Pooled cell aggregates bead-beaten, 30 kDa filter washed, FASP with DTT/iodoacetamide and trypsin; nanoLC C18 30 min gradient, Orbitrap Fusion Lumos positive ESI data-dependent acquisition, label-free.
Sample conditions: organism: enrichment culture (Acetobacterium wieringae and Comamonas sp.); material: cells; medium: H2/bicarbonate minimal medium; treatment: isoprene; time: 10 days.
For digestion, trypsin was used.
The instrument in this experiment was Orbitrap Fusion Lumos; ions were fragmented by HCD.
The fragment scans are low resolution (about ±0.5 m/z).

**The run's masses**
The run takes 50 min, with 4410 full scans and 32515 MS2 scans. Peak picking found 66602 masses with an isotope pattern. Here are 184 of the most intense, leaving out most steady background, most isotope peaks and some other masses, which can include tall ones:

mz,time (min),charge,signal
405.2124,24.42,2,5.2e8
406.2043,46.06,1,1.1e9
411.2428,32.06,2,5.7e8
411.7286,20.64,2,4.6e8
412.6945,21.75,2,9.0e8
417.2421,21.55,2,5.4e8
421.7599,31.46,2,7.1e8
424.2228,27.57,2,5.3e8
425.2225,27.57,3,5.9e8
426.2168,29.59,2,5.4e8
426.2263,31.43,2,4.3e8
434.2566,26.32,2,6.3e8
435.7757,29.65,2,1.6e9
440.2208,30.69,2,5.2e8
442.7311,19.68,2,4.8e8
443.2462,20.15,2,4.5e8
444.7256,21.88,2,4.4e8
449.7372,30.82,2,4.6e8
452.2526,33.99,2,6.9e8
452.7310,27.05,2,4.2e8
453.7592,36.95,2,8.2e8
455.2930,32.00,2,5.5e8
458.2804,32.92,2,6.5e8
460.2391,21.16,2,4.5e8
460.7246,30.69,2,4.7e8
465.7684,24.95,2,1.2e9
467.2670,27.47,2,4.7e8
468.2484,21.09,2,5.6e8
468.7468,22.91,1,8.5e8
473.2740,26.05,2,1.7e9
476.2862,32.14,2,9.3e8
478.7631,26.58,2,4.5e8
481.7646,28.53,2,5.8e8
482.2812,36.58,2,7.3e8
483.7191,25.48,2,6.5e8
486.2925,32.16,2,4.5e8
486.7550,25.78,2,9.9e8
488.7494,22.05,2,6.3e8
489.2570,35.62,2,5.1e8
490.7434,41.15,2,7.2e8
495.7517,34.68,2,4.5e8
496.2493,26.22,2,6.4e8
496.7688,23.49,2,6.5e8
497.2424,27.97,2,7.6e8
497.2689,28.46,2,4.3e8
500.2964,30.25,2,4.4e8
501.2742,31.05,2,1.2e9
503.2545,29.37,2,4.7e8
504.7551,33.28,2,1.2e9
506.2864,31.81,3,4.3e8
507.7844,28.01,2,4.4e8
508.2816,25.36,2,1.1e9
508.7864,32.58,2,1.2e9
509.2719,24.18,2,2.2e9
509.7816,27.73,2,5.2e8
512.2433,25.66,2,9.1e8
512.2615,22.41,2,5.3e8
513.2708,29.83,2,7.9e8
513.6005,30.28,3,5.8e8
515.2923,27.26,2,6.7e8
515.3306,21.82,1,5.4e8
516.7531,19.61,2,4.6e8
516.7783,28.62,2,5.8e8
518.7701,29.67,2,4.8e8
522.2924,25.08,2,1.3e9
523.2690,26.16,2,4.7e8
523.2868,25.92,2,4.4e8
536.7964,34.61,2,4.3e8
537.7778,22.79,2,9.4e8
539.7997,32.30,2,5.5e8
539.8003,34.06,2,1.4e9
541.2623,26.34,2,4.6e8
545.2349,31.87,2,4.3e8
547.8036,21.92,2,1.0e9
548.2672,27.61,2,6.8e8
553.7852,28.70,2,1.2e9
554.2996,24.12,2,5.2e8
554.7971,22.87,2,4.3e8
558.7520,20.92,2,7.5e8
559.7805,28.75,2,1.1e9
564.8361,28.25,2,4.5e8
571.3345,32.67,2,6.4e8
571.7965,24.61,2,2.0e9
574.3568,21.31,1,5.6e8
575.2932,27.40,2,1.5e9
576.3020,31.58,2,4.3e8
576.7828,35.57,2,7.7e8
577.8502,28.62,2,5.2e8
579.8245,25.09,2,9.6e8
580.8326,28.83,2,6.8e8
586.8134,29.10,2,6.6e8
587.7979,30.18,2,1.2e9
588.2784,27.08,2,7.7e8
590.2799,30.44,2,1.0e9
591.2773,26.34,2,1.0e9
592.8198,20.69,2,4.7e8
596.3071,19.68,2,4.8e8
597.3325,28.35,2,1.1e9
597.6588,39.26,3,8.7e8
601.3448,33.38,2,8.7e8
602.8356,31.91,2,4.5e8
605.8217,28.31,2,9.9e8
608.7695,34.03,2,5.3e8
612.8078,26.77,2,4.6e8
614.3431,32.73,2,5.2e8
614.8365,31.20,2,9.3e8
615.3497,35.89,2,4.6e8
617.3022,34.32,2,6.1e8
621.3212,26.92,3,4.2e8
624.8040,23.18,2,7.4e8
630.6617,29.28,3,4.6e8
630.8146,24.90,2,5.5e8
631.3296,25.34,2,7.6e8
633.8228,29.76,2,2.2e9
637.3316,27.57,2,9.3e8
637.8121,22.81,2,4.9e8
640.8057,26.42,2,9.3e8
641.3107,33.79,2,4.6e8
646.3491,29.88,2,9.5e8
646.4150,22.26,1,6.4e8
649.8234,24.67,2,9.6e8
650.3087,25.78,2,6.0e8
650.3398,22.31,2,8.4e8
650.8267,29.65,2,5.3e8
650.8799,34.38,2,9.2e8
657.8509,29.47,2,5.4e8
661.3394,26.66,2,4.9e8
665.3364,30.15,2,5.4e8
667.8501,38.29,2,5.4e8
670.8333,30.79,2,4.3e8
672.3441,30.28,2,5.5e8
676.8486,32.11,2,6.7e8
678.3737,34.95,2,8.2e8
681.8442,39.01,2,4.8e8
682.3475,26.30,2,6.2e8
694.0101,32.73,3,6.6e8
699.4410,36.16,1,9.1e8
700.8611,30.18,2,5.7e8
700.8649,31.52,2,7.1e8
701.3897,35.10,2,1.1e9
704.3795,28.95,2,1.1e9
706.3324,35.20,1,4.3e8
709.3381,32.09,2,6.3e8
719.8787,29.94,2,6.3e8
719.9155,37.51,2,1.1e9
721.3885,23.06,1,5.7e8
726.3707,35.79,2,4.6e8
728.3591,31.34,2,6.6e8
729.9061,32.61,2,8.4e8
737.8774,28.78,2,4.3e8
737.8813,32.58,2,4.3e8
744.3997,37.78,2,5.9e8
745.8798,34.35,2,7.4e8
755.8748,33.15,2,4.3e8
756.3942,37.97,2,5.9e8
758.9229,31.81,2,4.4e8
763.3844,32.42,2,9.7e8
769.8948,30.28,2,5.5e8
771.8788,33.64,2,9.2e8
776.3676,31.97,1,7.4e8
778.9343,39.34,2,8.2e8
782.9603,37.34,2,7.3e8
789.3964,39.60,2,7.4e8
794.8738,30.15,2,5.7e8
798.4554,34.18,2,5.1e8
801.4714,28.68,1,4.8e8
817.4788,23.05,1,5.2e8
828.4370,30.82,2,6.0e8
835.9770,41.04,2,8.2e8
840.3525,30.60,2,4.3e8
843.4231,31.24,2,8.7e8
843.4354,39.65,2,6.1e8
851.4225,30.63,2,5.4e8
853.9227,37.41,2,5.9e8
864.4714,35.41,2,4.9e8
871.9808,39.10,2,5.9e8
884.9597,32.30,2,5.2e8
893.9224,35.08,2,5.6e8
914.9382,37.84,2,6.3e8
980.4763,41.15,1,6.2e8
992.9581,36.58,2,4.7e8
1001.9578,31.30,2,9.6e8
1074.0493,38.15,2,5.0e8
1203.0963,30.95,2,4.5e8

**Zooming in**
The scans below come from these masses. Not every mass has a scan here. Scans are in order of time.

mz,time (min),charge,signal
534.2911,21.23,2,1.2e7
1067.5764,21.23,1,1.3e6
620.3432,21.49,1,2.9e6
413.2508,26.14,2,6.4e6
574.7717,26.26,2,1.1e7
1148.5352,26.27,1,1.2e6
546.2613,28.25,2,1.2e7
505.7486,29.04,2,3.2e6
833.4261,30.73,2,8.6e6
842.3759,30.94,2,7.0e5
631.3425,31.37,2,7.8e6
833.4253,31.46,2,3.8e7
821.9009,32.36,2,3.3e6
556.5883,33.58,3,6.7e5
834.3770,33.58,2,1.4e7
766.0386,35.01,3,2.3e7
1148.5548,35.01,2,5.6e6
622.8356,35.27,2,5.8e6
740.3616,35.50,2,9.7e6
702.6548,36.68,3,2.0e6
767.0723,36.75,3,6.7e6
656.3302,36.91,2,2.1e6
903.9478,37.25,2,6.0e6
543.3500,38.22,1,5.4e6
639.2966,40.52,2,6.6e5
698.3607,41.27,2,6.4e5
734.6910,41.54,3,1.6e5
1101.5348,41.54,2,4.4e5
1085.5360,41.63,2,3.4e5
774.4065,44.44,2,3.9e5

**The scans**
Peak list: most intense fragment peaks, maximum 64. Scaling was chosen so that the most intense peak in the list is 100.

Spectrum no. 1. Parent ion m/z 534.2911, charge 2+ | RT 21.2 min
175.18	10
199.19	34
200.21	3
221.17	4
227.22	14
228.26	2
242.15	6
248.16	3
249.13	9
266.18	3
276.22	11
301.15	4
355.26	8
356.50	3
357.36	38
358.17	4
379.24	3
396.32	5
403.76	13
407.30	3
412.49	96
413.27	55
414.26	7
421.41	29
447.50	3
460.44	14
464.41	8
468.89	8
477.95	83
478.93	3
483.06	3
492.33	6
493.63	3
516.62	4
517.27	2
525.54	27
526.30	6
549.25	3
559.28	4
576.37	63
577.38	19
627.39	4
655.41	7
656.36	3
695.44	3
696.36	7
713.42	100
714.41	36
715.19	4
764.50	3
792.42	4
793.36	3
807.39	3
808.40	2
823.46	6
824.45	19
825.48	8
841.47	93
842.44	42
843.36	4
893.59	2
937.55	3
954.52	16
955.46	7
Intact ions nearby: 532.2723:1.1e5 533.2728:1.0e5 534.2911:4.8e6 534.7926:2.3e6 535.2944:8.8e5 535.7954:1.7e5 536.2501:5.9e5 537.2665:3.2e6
Ions assigned: 175.18 (y1+) | 199.19 (a2+) | 227.22 (b2+) | 276.22 (y2+) | 355.26 (b3+) | 357.36 (y5++) | 396.32 (y3-NH3+) | 421.41 (y6++) | 464.41 (a4+) | 477.95 (y7++) | 492.33 (b4+) | 525.54 (p-H2O++) | 559.28 (y4-NH3+) | 576.37 (y4+) | 577.38 (y4+ 13C) | 627.39 (a5+) | 655.41 (b5+) | 656.36 (b5+ 13C) | 695.44 (y5-H2O+) | 696.36 (y5-NH3+) | 713.42 (y5+) | 714.41 (y5+ 13C) | 764.50 (a6+) | 792.42 (b6+) | 823.46 (y6-H2O+) | 824.45 (y6-NH3+) | 825.48 (y6-NH3+ 13C) | 841.47 (y6+) | 842.44 (y6+ 13C) | 893.59 (b7+) | 937.55 (y7-NH3+) | 954.52 (y7+) | 955.46 (y7+ 13C)
Proposed peptides:
#1 ILQHYHTR (prob. 99%)

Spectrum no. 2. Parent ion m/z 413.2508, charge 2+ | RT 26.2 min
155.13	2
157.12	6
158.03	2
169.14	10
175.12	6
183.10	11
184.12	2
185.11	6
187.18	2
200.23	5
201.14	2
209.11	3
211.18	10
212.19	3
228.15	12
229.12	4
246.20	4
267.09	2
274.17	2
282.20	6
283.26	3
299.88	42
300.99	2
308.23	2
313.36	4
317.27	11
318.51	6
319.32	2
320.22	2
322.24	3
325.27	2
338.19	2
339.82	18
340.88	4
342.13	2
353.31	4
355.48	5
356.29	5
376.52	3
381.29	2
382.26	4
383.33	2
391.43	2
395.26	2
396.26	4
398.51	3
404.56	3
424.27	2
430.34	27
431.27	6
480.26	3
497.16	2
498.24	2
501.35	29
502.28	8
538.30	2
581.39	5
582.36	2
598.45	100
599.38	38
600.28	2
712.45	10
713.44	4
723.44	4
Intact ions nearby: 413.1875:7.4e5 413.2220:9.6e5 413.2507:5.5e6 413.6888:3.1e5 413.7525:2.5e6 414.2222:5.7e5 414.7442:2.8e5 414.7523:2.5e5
Ions assigned: 157.12 (y1-H2O+) | 175.12 (y1+) | 200.23 (a2+) | 211.18 (b2-NH3+) | 228.15 (b2+) | 246.20 (y2+) | 299.88 (y6++) | 308.23 (b3-NH3+) | 317.27 (y3+) | 325.27 (b3+) | 396.26 (b4+) | 430.34 (y4+) | 431.27 (y4+ 13C) | 501.35 (y5+) | 502.28 (y5+ 13C) | 581.39 (y6-NH3+) | 582.36 (y6-NH3+ 13C) | 598.45 (y6+) | 599.38 (y6+ 13C) | 712.45 (y7+) | 713.44 (y7+ 13C)
Proposed peptides:
#1 INPALAAR (prob. 99%)

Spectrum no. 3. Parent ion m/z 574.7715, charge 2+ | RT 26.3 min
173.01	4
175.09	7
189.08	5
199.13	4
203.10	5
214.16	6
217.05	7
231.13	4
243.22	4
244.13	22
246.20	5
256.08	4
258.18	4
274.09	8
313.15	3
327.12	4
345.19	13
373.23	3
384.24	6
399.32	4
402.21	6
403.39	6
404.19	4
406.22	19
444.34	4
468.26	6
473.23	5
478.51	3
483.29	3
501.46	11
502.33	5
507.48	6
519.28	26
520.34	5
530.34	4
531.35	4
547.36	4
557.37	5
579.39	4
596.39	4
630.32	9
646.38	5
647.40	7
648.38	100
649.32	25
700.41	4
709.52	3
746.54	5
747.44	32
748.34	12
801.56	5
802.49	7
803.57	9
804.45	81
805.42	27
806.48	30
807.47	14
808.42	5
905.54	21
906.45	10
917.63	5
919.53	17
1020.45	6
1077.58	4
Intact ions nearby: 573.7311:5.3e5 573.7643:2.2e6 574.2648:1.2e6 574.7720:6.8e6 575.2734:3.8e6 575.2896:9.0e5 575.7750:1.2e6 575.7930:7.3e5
Ions assigned: 175.09 (y1+) | 244.13 (b3+) | 246.20 (y2+) | 327.12 (b4-H2O+) | 345.19 (b4+) | 384.24 (b5-H2O+) | 402.21 (b5+) | 406.22 (y3+) | 473.23 (a6+) | 483.29 (b6-H2O+) | 519.28 (y4+) | 520.34 (y4+ 13C) | 630.32 (b7+) | 648.38 (y5+) | 649.32 (y5+ 13C) | 747.44 (y6+) | 748.34 (y6+ 13C) | 804.45 (y7+) | 805.42 (y7+ 13C) | 905.54 (y8+) | 906.45 (y8+ 13C) | 1020.45 (y9+) | 1077.58 (y10+)
Proposed peptides:
#1 AGDTGVEIC(cam)AR (prob. 99%)

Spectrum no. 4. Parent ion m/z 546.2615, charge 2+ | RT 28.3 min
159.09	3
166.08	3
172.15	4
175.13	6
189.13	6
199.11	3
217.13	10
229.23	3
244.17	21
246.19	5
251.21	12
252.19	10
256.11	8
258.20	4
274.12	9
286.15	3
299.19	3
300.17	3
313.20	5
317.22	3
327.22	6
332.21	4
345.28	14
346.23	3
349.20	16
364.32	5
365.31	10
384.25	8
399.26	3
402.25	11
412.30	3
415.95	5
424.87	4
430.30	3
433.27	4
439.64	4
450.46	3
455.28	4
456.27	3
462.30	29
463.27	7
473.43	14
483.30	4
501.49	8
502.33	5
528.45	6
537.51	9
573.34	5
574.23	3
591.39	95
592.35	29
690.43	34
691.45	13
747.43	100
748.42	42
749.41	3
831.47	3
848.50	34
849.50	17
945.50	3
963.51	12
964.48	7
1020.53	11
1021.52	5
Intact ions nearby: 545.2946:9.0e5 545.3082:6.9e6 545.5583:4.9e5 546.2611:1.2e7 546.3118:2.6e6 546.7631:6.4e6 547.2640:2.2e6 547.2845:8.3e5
Compared with scan 3, this peptide measures about 57.02 Da lighter. Recurring here: that scan's b3+, b4+, b5+, y1+ and y2+. Shifted by that mass: that scan's y3+ to 349.20, y4+ to 462.30, y5+ to 591.39, y6+ to 690.43, y7+ to 747.43.
Ions assigned: 175.13 (y1+) | 229.23 (y2-NH3+) | 244.17 (b3+) | 246.19 (y2+) | 317.22 (a4+) | 327.22 (b4-H2O+) | 332.21 (y3-NH3+) | 345.28 (b4+) | 349.20 (y3+) | 365.31 (y7-H2O++) | 384.25 (b5-H2O+) | 402.25 (b5+) | 424.87 (y8++) | 462.30 (y4+) | 463.27 (y4+ 13C) | 483.30 (b6-H2O+) | 537.51 (p-H2O++) | 573.34 (y5-H2O+) | 591.39 (y5+) | 592.35 (y5+ 13C) | 690.43 (y6+) | 691.45 (y6+ 13C) | 747.43 (y7+) | 748.42 (y7+ 13C) | 831.47 (y8-NH3+) | 848.50 (y8+) | 849.50 (y8+ 13C) | 945.50 (y9-H2O+) | 963.51 (y9+) | 964.48 (y9+ 13C) | 1020.53 (y10+) | 1021.52 (y10+ 13C)
Proposed peptides:
#1 AGDTGVEICAR (prob. 99%)

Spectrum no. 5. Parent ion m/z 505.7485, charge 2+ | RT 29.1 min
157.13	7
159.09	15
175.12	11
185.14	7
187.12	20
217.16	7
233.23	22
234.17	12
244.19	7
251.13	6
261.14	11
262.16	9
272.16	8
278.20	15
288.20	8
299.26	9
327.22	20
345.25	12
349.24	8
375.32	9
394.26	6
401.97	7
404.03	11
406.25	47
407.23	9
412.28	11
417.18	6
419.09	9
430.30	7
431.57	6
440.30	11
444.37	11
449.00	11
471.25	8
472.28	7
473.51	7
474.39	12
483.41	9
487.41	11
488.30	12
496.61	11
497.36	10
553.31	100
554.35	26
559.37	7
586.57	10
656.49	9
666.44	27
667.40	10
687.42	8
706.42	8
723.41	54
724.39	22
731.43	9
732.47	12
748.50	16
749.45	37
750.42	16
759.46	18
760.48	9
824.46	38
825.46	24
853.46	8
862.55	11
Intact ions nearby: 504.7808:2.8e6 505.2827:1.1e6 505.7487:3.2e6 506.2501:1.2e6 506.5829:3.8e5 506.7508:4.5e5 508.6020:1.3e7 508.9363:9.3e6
Ions assigned: 157.13 (y1-H2O+) | 159.09 (a2+) | 175.12 (y1+) | 187.12 (b2+) | 244.19 (y2-H2O+) | 262.16 (y2+) | 288.20 (b3+) | 327.22 (b4-H2O+) | 345.25 (b4+) | 349.24 (y3+) | 406.25 (y4+) | 407.23 (y4+ 13C) | 430.30 (a5+) | 440.30 (b5-H2O+) | 553.31 (y5+) | 554.35 (y5+ 13C) | 666.44 (y6+) | 667.40 (y6+ 13C) | 706.42 (y7-NH3+) | 723.41 (y7+) | 724.39 (y7+ 13C) | 731.43 (b8-H2O+) | 749.45 (b8+) | 750.42 (b8+ 13C) | 824.46 (y8+) | 825.46 (y8+ 13C)
Proposed peptides:
#1 GETGLFGSSR (prob. 99%)

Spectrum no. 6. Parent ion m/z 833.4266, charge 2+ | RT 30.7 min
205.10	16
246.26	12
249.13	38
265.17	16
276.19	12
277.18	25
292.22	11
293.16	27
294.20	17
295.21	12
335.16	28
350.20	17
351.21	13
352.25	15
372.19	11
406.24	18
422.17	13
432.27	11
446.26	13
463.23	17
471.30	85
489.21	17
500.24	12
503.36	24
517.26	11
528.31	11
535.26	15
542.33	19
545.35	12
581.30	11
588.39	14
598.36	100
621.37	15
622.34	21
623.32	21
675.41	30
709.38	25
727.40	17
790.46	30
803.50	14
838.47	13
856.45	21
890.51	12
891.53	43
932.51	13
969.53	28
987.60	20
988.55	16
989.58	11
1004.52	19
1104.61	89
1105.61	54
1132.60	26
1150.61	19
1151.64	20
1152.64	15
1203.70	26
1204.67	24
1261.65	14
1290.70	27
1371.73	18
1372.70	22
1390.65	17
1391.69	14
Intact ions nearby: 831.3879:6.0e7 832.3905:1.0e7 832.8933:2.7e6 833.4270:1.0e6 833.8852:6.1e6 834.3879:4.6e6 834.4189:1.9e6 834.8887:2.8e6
Ions assigned: 246.26 (y2+) | 335.16 (b3+) | 432.27 (y4+) | 463.23 (b4+) | 503.36 (y5+) | 545.35 (b5-NH3+) | 675.41 (y7+) | 890.51 (y9+) | 1104.61 (y11+) | 1105.61 (y11+ 13C) | 1203.70 (y12+) | 1204.67 (y12+ 13C)
Proposed peptides:
#1 NGYQVTITNGN(deam)ASVVK (prob. 70%)
#2 NGYQVTITN(deam)GNASVVK (prob. 20%)

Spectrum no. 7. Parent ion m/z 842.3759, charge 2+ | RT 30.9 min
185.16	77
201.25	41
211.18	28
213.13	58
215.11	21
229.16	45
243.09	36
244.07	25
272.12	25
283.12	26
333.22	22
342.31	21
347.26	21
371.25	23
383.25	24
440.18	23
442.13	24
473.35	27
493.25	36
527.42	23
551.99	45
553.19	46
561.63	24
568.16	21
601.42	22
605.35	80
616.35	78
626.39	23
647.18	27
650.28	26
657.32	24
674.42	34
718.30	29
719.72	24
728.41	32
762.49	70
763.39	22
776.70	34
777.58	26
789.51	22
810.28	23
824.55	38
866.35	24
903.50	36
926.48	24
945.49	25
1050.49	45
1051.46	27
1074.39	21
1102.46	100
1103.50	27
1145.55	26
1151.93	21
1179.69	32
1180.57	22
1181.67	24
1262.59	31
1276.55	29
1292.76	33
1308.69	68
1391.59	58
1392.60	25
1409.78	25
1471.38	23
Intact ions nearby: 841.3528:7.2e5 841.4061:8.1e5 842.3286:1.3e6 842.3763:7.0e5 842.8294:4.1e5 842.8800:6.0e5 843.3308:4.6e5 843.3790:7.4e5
Ions assigned: 201.25 (a2+) | 211.18 (b2-H2O+) | 215.11 (y2-NH3+) | 229.16 (b2+) | 333.22 (y3+) | 605.35 (y6+) | 616.35 (b5-H2O+) | 718.30 (y7+) | 728.41 (y13++) | 789.51 (y8+) | 903.50 (y9+) | 1050.49 (y10+) | 1051.46 (y10+ 13C) | 1179.69 (y11+) | 1180.57 (y11+ 13C) | 1308.69 (y12+)
Proposed peptides:
#1 MPM(ox)EEFNAIGTNTGR (prob. 99%)

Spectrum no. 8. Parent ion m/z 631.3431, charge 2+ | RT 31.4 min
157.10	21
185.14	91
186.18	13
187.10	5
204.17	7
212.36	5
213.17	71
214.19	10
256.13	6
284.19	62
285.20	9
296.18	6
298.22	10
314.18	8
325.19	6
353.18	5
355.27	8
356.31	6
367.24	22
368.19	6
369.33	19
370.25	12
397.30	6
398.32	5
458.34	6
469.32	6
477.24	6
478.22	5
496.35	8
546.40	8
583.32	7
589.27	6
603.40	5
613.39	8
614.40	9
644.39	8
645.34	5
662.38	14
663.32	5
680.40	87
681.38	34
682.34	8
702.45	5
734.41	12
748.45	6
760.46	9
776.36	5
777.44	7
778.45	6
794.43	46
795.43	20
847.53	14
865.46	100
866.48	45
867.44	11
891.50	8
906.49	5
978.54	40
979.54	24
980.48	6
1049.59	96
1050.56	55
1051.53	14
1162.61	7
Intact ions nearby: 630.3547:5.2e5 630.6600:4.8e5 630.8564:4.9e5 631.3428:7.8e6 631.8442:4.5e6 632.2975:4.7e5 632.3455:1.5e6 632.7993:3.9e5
Ions assigned: 185.14 (a2+) | 204.17 (y2+) | 213.17 (b2+) | 284.19 (b3+) | 367.24 (y3+) | 368.19 (y3+ 13C) | 369.33 (a4+) | 397.30 (b4+) | 496.35 (y4+) | 583.32 (y5+) | 662.38 (y6-H2O+ or b7-NH3+) | 680.40 (y6+) | 681.38 (y6+ 13C) | 748.45 (b8-H2O+) | 776.36 (y7-H2O+) | 777.44 (y7-NH3+) | 794.43 (y7+) | 795.43 (y7+ 13C) | 847.53 (y8-H2O+) | 865.46 (y8+) | 866.48 (y8+ 13C) | 978.54 (y9+) | 979.54 (y9+ 13C) | 1049.59 (y10+) | 1050.56 (y10+ 13C) | 1162.61 (y11+)
Proposed peptides:
#1 VLAIANPSEYGK (prob. 99%)

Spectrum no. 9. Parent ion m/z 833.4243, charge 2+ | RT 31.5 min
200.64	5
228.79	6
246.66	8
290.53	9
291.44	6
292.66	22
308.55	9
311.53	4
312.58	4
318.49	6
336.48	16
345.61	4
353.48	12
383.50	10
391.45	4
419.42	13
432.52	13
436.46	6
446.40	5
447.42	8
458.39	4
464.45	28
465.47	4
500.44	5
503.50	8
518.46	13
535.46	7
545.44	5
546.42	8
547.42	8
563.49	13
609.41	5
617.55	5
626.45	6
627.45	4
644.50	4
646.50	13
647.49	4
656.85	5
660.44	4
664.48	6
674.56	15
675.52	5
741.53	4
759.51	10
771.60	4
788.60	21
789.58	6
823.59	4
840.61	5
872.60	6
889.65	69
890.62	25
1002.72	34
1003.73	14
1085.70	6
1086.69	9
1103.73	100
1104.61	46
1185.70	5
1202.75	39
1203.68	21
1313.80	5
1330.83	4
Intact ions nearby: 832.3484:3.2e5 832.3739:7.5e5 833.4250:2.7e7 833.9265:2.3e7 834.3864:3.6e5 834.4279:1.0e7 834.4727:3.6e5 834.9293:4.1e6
Ions assigned: 336.48 (b3+) | 345.61 (y3+) | 432.52 (y4+) | 446.40 (b4-H2O+) | 447.42 (b4-NH3+) | 464.45 (b4+) | 465.47 (b4+ 13C) | 503.50 (y5+) | 535.46 (a5+) | 545.44 (b5-H2O+) | 546.42 (b5-NH3+) | 563.49 (b5+) | 617.55 (y6+) | 646.50 (b6-H2O+) | 664.48 (b6+) | 674.56 (y7+) | 675.52 (y7+ 13C) | 759.51 (b7-H2O+) | 771.60 (y8-NH3+) | 788.60 (y8+) | 789.58 (y8+ 13C) | 872.60 (y9-NH3+) | 889.65 (y9+) | 890.62 (y9+ 13C) | 1002.72 (y10+) | 1003.73 (y10+ 13C) | 1085.70 (y11-H2O+) | 1086.69 (y11-NH3+) | 1103.73 (y11+) | 1104.61 (y11+ 13C) | 1202.75 (y12+) | 1203.68 (y12+ 13C) | 1313.80 (y13-NH3+) | 1330.83 (y13+)
Proposed peptides:
#1 N(deam)GYQVTITNGNASVVK (prob. 95%)

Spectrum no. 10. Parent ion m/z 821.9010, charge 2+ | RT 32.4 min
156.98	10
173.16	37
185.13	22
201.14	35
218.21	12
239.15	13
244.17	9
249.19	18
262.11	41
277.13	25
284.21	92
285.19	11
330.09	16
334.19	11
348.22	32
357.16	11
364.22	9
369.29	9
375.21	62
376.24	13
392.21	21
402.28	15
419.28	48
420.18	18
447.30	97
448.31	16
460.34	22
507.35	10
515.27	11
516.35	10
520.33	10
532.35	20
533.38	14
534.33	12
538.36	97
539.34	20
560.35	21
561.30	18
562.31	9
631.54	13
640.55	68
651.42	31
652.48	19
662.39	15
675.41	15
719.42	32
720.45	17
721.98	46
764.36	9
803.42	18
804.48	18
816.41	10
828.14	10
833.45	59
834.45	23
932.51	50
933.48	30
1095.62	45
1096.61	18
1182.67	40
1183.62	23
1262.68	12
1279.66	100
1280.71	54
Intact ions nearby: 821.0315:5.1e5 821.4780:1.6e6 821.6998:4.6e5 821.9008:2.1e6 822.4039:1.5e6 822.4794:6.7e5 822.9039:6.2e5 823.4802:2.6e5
Ions assigned: 173.16 (a2+) | 201.14 (b2+) | 218.21 (y2+) | 364.22 (b3+) | 460.34 (y4+) | 520.33 (a5+) | 640.55 (y12++) | 662.39 (y6+) | 719.42 (y7+) | 720.45 (y7+ 13C) | 721.98 (y13++) | 816.41 (y8-NH3+) | 833.45 (y8+) | 834.45 (y8+ 13C) | 932.51 (y9+) | 933.48 (y9+ 13C) | 1095.62 (y10+) | 1096.61 (y10+ 13C) | 1182.67 (y11+) | 1262.68 (y12-NH3+) | 1279.66 (y12+) | 1280.71 (y12+ 13C)
Proposed peptides:
#1 SLYPSYVNGSDLEAK (prob. 99%)

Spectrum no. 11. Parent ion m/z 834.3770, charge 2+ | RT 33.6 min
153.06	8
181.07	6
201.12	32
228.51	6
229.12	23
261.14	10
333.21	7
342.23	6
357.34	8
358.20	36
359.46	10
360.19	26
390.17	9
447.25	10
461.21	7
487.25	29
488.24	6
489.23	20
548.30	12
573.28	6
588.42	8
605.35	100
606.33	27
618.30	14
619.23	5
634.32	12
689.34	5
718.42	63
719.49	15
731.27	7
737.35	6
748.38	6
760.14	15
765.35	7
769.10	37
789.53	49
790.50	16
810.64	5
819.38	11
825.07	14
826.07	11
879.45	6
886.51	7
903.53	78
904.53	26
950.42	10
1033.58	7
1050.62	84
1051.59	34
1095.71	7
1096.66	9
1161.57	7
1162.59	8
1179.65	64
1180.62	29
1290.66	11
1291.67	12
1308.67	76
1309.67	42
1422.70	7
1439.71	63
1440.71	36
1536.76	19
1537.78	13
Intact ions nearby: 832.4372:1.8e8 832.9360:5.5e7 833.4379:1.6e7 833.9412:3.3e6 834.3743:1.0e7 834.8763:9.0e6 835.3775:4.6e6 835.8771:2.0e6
Against scan 7, this peptide measures about 16.00 Da lighter. Recurring here: that scan's y3+, y6+, y7+, y8+, y9+, y10+, y11+ and y12+.
Ions assigned: 201.12 (a2+) | 229.12 (b2+) | 333.21 (y3+) | 342.23 (b3-H2O+) | 360.19 (b3+) | 447.25 (y4+) | 461.21 (a4+) | 489.23 (b4+) | 548.30 (y5+) | 588.42 (y6-NH3+) | 605.35 (y6+) | 606.33 (y6+ 13C) | 618.30 (b5+) | 619.23 (b5+ 13C) | 718.42 (y7+) | 719.49 (y7+ 13C) | 737.35 (a6+) | 748.38 (b6-NH3+) | 760.14 (y14-H2O++) | 765.35 (b6+) | 769.10 (y14++) | 789.53 (y8+) | 790.50 (y8+ 13C) | 879.45 (b7+) | 886.51 (y9-NH3+) | 903.53 (y9+) | 904.53 (y9+ 13C) | 950.42 (b8+) | 1033.58 (y10-NH3+) | 1050.62 (y10+) | 1051.59 (y10+ 13C) | 1161.57 (y11-H2O+) | 1162.59 (y11-NH3+) | 1179.65 (y11+) | 1180.62 (y11+ 13C) | 1290.66 (y12-H2O+) | 1291.67 (y12-NH3+) | 1308.67 (y12+) | 1309.67 (y12+ 13C) | 1422.70 (y13-NH3+) | 1439.71 (y13+) | 1440.71 (y13+ 13C) | 1536.76 (y14+) | 1537.78 (y14+ 13C)
Proposed peptides:
#1 MPMEEFNAIGTNTGR (prob. 99%)

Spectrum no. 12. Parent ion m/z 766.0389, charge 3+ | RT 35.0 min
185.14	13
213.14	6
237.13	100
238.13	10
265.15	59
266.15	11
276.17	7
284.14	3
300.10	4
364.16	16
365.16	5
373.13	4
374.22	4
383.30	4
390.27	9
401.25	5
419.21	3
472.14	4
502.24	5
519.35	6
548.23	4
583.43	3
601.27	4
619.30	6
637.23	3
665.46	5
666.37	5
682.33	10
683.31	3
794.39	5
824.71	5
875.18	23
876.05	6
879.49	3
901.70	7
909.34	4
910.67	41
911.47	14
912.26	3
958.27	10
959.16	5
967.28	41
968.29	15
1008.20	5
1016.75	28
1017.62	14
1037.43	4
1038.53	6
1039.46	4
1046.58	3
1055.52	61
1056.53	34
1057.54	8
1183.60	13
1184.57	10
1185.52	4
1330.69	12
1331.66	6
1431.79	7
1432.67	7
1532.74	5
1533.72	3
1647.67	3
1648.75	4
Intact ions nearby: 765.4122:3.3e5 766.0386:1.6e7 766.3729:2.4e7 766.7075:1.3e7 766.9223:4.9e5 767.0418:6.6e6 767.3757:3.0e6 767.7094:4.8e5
Ions assigned: 237.13 (a2+) | 265.15 (b2+) | 276.17 (y2+) | 364.16 (b3+) | 365.16 (b3+ 13C) | 373.13 (y3-NH3+) | 390.27 (y3+) | 502.24 (y4-NH3+) | 519.35 (y4+) | 682.33 (y5+) | 683.31 (y5+ 13C) | 794.39 (y6-NH3+) | 824.71 (y13++) | 875.18 (y14++) | 910.67 (y15++) | 958.27 (y16-H2O++ or y7+) | 967.28 (y16++) | 1016.75 (y17++) | 1037.43 (y8-H2O+) | 1038.53 (y8-NH3+) | 1039.46 (y8-NH3+ 13C) | 1055.52 (y8+) | 1056.53 (y8+ 13C) | 1183.60 (y9+) | 1184.57 (y9+ 13C) | 1330.69 (y10+) | 1331.66 (y10+ 13C) | 1431.79 (y11+) | 1432.67 (y11+ 13C) | 1532.74 (y12+) | 1533.72 (y12+ 13C) | 1647.67 (y13+)
Proposed peptides:
#1 TYVIATDTTFKPFEYENEK (prob. 99%)

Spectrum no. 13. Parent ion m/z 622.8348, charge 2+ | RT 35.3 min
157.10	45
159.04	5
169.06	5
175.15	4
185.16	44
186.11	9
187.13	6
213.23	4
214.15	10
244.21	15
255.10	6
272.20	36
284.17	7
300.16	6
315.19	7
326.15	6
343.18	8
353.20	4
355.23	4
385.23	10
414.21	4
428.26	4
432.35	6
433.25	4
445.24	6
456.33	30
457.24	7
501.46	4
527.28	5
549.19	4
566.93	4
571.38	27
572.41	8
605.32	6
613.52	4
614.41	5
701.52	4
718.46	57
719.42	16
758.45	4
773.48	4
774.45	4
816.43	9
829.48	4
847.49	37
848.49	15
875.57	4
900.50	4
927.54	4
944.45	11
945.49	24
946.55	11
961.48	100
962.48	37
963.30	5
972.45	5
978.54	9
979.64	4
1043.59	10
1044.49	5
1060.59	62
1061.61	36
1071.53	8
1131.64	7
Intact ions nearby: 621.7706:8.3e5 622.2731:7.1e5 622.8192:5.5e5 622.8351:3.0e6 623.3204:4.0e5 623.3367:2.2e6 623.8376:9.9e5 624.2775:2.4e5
Ions assigned: 157.10 (a2+ or y1-H2O+) | 175.15 (y1+) | 185.16 (b2+) | 255.10 (y2-NH3+) | 272.20 (y2+) | 284.17 (b3+) | 385.23 (y3+) | 456.33 (y4+) | 457.24 (y4+ 13C) | 527.28 (b5+) | 571.38 (y5+) | 572.41 (y5+ 13C) | 718.46 (y6+) | 719.42 (y6+ 13C) | 829.48 (y7-H2O+) | 847.49 (y7+) | 848.49 (y7+ 13C) | 944.45 (y8-NH3+) | 945.49 (a9+) | 961.48 (y8+) | 962.48 (y8+ 13C) | 1043.59 (y9-NH3+) | 1044.49 (y9-NH3+ 13C) | 1060.59 (y9+) | 1061.61 (y9+ 13C)
Proposed peptides:
#1 AIVNEFDALPR (prob. 99%)

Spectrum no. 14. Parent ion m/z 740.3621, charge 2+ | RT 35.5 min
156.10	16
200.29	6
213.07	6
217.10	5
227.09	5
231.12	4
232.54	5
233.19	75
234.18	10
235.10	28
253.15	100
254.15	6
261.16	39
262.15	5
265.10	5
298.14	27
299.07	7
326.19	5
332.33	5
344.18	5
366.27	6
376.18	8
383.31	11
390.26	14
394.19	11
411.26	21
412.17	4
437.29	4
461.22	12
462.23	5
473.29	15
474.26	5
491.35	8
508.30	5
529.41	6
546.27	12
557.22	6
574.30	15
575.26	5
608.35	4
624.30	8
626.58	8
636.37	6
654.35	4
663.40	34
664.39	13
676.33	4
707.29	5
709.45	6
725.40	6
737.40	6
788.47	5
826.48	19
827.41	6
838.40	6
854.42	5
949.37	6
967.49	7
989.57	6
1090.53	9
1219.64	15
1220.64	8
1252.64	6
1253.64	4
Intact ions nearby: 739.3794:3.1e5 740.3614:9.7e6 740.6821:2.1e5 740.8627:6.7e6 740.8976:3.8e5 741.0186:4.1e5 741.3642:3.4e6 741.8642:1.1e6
Ions assigned: 156.10 (y1+) | 233.19 (a2+) | 235.10 (y2-H2O+) | 253.15 (y2+) | 261.16 (b2+) | 332.33 (y6++) | 366.27 (y3+) | 390.26 (b3+) | 437.29 (y4+) | 473.29 (b4-H2O+) | 491.35 (b4+) | 636.37 (b5-H2O+) | 654.35 (b5+) | 663.40 (y6+) | 664.39 (y6+ 13C) | 826.48 (y7+) | 827.41 (y7+ 13C) | 989.57 (y8+) | 1090.53 (y9+) | 1219.64 (y10+) | 1220.64 (y10+ 13C)
Proposed peptides:
#1 FIETYYPEAIPH (prob. 99%)

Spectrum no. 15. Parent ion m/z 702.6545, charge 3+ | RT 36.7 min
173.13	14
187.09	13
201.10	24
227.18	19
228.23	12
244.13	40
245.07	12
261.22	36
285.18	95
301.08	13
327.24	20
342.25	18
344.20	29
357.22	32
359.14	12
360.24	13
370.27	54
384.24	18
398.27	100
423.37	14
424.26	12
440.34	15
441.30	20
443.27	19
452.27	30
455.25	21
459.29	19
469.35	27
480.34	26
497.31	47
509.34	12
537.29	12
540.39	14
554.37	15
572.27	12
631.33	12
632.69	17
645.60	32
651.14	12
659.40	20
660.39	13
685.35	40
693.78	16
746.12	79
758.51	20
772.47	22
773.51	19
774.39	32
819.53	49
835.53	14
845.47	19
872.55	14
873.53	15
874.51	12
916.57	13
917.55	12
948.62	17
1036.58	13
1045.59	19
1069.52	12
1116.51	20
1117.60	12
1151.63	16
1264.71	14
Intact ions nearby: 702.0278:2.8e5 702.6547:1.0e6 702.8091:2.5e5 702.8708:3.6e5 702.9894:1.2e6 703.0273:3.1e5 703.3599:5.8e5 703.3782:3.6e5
Ions assigned: 187.09 (b2+) | 301.08 (b3+) | 423.37 (y7++ or y3-H2O+) | 441.30 (y3+) | 540.39 (y4+) | 631.33 (b12++) | 651.14 (y12++) | 685.35 (y5-H2O+) | 772.47 (y14++) | 774.39 (y6+) | 845.47 (y7+) | 916.57 (y8+) | 1045.59 (y9+) | 1116.51 (y10+) | 1117.60 (y10+ 13C)
Proposed peptides:
#1 ADNFDNEALAEAAAYVHER (prob. 99%)

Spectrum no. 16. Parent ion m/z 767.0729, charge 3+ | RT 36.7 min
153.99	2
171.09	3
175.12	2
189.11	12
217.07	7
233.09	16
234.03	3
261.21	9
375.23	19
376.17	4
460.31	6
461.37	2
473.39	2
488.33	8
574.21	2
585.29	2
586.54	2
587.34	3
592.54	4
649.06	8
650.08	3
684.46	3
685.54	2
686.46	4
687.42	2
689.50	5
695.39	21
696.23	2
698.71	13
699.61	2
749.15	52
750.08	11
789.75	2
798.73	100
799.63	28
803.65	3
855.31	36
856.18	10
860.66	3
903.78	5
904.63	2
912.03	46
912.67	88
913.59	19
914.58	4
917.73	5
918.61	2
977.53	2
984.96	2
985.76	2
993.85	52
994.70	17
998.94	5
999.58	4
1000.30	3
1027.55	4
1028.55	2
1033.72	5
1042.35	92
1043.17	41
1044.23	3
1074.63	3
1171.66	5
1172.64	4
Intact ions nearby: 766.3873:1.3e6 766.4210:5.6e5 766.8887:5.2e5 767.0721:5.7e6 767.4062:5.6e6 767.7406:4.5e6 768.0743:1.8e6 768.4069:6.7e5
Ions assigned: 175.12 (y1+) | 189.11 (a2+) | 217.07 (b2+) | 473.39 (y4+) | 574.21 (b5-NH3+) | 592.54 (y10++) | 649.06 (y11++) | 686.46 (y6+) | 695.39 (y18+++) | 698.71 (y12++) | 749.15 (y13++) | 798.73 (y14++) | 855.31 (y15++) | 912.03 (y16++) | 993.85 (y17++) | 1042.35 (y18++)
Proposed peptides:
#1 SEPYNIVTVLRDPENVQVAR (prob. 99%)

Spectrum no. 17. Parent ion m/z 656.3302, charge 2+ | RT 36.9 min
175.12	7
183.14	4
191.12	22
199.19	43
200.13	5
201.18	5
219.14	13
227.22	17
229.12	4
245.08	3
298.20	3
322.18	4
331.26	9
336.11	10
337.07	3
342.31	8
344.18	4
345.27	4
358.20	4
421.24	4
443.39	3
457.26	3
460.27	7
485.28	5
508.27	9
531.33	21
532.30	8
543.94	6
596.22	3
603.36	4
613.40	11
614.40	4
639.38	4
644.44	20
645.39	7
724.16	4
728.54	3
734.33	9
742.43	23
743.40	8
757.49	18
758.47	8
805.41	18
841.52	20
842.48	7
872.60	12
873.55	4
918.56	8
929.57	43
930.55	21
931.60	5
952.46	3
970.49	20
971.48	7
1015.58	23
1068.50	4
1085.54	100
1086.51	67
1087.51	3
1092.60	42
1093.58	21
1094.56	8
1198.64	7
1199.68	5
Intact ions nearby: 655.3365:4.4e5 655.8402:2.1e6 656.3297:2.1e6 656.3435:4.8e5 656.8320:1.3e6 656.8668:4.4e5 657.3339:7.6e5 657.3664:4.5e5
Ions assigned: 175.12 (y1+) | 199.19 (a2+) | 227.22 (b2+) | 322.18 (y2+) | 342.31 (b3+) | 421.24 (y6++) | 443.39 (a4+) | 485.28 (y3+) | 613.40 (y4+) | 614.40 (y4+ 13C) | 742.43 (y5+) | 743.40 (y5+ 13C) | 841.52 (y6+) | 842.48 (y6+ 13C) | 952.46 (y7-H2O+) | 970.49 (y7+) | 971.48 (y7+ 13C) | 1068.50 (y8-NH3+) | 1085.54 (y8+) | 1086.51 (y8+ 13C) | 1198.64 (y9+) | 1199.68 (y9+ 13C)
Proposed peptides:
#1 LIDEVEQYFR (prob. 99%)

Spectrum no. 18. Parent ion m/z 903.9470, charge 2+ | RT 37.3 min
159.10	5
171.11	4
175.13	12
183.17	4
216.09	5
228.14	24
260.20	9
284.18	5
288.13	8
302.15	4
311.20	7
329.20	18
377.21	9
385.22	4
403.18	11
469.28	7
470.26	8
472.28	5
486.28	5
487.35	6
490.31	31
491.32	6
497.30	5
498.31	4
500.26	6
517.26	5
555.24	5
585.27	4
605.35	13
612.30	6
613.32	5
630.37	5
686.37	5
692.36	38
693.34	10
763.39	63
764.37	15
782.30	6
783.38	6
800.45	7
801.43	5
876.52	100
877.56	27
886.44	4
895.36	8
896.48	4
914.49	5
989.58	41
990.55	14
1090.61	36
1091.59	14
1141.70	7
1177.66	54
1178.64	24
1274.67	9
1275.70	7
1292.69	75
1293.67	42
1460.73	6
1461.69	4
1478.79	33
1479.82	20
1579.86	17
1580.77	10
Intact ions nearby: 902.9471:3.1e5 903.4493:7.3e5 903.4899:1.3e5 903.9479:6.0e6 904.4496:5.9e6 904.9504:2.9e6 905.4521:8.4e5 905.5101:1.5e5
Ions assigned: 159.10 (Imm-W) | 175.13 (y1+) | 228.14 (b2+) | 311.20 (b3-H2O+) | 329.20 (b3+) | 377.21 (y3+) | 472.28 (y4-H2O+) | 486.28 (y9-H2O++) | 487.35 (a4+) | 490.31 (y4+) | 491.32 (y4+ 13C) | 497.30 (b4-H2O+) | 605.35 (y5+) | 612.30 (b5-H2O+) | 630.37 (b5+) | 692.36 (y6+) | 693.34 (y6+ 13C) | 763.39 (y7+) | 764.37 (y7+ 13C) | 800.45 (b7-H2O+) | 876.52 (y8+) | 877.56 (y8+ 13C) | 914.49 (b8-NH3+) | 989.58 (y9+) | 990.55 (y9+ 13C) | 1090.61 (y10+) | 1091.59 (y10+ 13C) | 1177.66 (y11+) | 1178.64 (y11+ 13C) | 1274.67 (y12-H2O+) | 1292.69 (y12+) | 1293.67 (y12+ 13C) | 1460.73 (y13-H2O+) | 1478.79 (y13+) | 1479.82 (y13+ 13C) | 1579.86 (y14+) | 1580.77 (y14+ 13C)
Proposed peptides:
#1 LNTWDSTILASDISDR (prob. 99%)

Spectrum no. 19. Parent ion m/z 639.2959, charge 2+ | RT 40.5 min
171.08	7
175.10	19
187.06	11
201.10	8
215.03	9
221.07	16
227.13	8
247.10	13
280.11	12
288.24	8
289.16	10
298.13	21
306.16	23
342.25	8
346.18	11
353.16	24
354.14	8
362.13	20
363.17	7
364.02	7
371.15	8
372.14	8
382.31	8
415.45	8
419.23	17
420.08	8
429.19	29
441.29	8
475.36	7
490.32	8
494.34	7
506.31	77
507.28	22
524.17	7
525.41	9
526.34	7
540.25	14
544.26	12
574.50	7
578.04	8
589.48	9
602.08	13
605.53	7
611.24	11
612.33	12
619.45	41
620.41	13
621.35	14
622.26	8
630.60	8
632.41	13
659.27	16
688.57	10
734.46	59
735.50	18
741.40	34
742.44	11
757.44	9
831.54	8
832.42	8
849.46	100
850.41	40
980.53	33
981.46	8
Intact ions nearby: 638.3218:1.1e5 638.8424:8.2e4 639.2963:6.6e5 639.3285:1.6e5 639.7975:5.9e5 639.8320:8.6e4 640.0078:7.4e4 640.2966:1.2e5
Ions assigned: 171.08 (a2+) | 175.10 (y1+) | 280.11 (b3-H2O+) | 288.24 (y2-H2O+) | 289.16 (y2-NH3+) | 298.13 (b3+) | 306.16 (y2+) | 419.23 (y3+) | 429.19 (b4+) | 506.31 (y4+) | 507.28 (y4+ 13C) | 544.26 (b5+) | 619.45 (y5+) | 620.41 (y5+ 13C) | 630.60 (p-H2O++) | 659.27 (b6+) | 734.46 (y6+) | 735.50 (y6+ 13C) | 832.42 (y7-NH3+) | 849.46 (y7+) | 850.41 (y7+ 13C) | 980.53 (y8+) | 981.46 (y8+ 13C)
Proposed peptides:
#1 (pyro)-QSVMDDISLMR (prob. 99%)

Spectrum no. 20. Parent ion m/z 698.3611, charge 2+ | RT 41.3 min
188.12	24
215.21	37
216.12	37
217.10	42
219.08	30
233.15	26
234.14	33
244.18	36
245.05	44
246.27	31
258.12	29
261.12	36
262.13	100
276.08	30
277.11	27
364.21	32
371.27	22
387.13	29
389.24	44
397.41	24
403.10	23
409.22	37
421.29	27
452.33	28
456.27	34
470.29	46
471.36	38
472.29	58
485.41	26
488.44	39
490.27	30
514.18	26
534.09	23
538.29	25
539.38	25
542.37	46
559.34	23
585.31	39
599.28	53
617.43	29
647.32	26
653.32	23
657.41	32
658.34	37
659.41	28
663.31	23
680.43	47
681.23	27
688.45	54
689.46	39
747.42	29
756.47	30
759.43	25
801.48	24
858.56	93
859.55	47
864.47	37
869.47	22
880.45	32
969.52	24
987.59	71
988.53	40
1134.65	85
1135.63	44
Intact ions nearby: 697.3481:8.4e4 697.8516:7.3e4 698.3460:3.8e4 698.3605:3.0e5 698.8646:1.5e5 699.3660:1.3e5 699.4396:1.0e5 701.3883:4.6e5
Ions assigned: 234.14 (a2+) | 244.18 (b2-H2O+) | 258.12 (y2-H2O+) | 262.13 (b2+) | 276.08 (y2+) | 371.27 (y3-H2O+) | 389.24 (y3+) | 409.22 (b3+) | 485.41 (y9-H2O++) | 488.44 (y4+) | 538.29 (b4+) | 617.43 (y5+) | 688.45 (y6+) | 801.48 (y7+) | 858.56 (y8+) | 859.55 (y8+ 13C) | 969.52 (y9-H2O+) | 987.59 (y9+) | 988.53 (y9+ 13C) | 1134.65 (y10+) | 1135.63 (y10+ 13C)
Proposed peptides:
#1 FNFEGLAEVIEK (prob. 99%)

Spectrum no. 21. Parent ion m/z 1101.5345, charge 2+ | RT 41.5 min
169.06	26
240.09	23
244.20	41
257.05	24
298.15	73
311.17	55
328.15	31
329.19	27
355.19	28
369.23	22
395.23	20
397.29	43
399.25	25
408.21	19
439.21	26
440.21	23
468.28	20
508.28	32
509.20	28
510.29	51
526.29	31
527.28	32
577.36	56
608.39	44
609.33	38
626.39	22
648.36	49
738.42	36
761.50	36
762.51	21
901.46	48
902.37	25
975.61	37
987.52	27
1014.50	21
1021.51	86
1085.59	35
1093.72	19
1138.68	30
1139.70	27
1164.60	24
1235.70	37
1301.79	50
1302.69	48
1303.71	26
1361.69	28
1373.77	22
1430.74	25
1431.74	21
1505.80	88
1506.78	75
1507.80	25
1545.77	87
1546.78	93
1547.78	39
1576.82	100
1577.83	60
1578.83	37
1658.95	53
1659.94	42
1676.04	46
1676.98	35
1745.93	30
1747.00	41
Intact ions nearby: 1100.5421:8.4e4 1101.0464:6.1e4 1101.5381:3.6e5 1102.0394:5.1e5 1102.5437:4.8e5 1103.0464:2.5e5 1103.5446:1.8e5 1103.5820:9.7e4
Ions assigned: 395.23 (y3+) | 510.29 (y4+) | 527.28 (b6+) | 626.39 (b7+) | 738.42 (y6+) | 901.46 (y7+) | 902.37 (y7+ 13C) | 1014.50 (y8+) | 1085.59 (y9+) | 1301.79 (b14+) | 1302.69 (b14+ 13C) | 1361.69 (y11+) | 1430.74 (y12-H2O+) | 1505.80 (y13+) | 1506.78 (y13+ 13C) | 1576.82 (y14+) | 1577.83 (y14+ 13C) | 1676.04 (y15+) | 1676.98 (y15+ 13C)
Proposed peptides:
#1 GATPAEVAGSFEAIYEVDTFK (prob. 99%)

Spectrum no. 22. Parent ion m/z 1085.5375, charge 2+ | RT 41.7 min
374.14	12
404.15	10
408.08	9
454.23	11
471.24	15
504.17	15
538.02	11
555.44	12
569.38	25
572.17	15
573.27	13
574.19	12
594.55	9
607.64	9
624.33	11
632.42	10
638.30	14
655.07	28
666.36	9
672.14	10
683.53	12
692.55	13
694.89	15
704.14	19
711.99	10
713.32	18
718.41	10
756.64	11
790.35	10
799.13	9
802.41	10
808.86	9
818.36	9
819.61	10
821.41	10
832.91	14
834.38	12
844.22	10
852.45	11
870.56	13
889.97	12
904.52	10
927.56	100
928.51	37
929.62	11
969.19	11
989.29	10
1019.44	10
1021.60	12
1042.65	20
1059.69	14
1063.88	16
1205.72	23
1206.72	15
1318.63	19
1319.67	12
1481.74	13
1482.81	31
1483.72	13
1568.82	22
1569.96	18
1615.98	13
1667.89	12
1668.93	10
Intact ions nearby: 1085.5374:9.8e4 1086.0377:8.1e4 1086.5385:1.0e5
Ions assigned: 374.14 (b3+) | 454.23 (y4-H2O+) | 569.38 (y5+) | 666.36 (y6-NH3+) | 683.53 (y6+) | 834.38 (b7-H2O+) | 852.45 (b7+) | 927.56 (y8+) | 928.51 (y8+ 13C) | 1042.65 (y9+) | 1205.72 (y10+) | 1206.72 (y10+ 13C) | 1318.63 (y11+) | 1319.67 (y11+ 13C) | 1481.74 (y12+) | 1568.82 (y13+) | 1569.96 (y13+ 13C) | 1667.89 (y14+) | 1668.93 (y14+ 13C)
Proposed peptides:
#1 MNQEVSYLYDPFNPAILR (prob. 99%)

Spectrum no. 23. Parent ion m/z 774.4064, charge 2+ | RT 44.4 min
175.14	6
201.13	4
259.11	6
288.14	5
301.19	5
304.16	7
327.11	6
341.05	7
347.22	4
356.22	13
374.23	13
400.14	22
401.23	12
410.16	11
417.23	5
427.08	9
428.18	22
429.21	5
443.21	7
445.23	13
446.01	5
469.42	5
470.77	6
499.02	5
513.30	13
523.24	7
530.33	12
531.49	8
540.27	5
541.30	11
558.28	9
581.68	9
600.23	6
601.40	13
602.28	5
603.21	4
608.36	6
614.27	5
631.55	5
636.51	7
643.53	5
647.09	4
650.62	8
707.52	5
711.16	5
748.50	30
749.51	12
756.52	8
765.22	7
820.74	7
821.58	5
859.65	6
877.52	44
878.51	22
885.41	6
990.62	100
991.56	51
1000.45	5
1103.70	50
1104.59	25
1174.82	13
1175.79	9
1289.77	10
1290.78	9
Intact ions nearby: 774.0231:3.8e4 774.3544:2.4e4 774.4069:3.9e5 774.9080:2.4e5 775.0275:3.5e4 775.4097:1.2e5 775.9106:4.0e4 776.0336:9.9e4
Ions assigned: 175.14 (y1+) | 259.11 (b3+) | 288.14 (y2+) | 356.22 (b4-H2O+) | 374.23 (b4+) | 417.23 (a5+) | 427.08 (b5-H2O+) | 428.18 (b5-NH3+) | 429.21 (b5-NH3+ 13C) | 445.23 (b5+) | 513.30 (y4-NH3+) | 530.33 (y4+ or a6+) | 540.27 (b6-H2O+) | 541.30 (b6-NH3+) | 558.28 (b6+) | 601.40 (y5+) | 602.28 (y5+ 13C) | 748.50 (y6+) | 749.51 (y6+ 13C) | 859.65 (y7-H2O+) | 877.52 (y7+) | 878.51 (y7+ 13C) | 990.62 (y8+) | 991.56 (y8+ 13C) | 1000.45 (b10-H2O+) | 1103.70 (y9+) | 1104.59 (y9+ 13C) | 1174.82 (y10+) | 1175.79 (y10+ 13C) | 1289.77 (y11+) | 1290.78 (y11+ 13C)
Proposed peptides:
#1 SGNDAILEFAELIR (prob. 99%)

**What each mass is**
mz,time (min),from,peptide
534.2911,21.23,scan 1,ILQHYHTR
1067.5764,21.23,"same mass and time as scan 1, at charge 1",ILQHYHTR
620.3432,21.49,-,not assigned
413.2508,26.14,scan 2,INPALAAR
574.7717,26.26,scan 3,AGDTGVEIC(cam)AR
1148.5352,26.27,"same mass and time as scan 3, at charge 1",AGDTGVEIC(cam)AR
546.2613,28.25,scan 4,AGDTGVEICAR
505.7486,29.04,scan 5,GETGLFGSSR
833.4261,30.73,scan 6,NGYQVTITNGN(deam)ASVVK (site uncertain)
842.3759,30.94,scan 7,MPM(ox)EEFNAIGTNTGR
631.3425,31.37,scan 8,VLAIANPSEYGK
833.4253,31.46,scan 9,N(deam)GYQVTITNGNASVVK
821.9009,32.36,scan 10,SLYPSYVNGSDLEAK
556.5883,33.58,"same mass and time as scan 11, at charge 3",MPMEEFNAIGTNTGR
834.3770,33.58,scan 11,MPMEEFNAIGTNTGR
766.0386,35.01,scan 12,TYVIATDTTFKPFEYENEK
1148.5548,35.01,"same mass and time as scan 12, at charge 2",TYVIATDTTFKPFEYENEK
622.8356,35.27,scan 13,AIVNEFDALPR
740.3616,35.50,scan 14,FIETYYPEAIPH
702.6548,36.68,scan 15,ADNFDNEALAEAAAYVHER
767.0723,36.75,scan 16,SEPYNIVTVLRDPENVQVAR
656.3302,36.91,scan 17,LIDEVEQYFR
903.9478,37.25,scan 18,LNTWDSTILASDISDR
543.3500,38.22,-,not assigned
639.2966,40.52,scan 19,(pyro)-QSVMDDISLMR
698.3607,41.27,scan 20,FNFEGLAEVIEK
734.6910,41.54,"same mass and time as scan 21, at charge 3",GATPAEVAGSFEAIYEVDTFK
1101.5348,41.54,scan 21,GATPAEVAGSFEAIYEVDTFK
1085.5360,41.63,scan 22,MNQEVSYLYDPFNPAILR
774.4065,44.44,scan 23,SGNDAILEFAELIR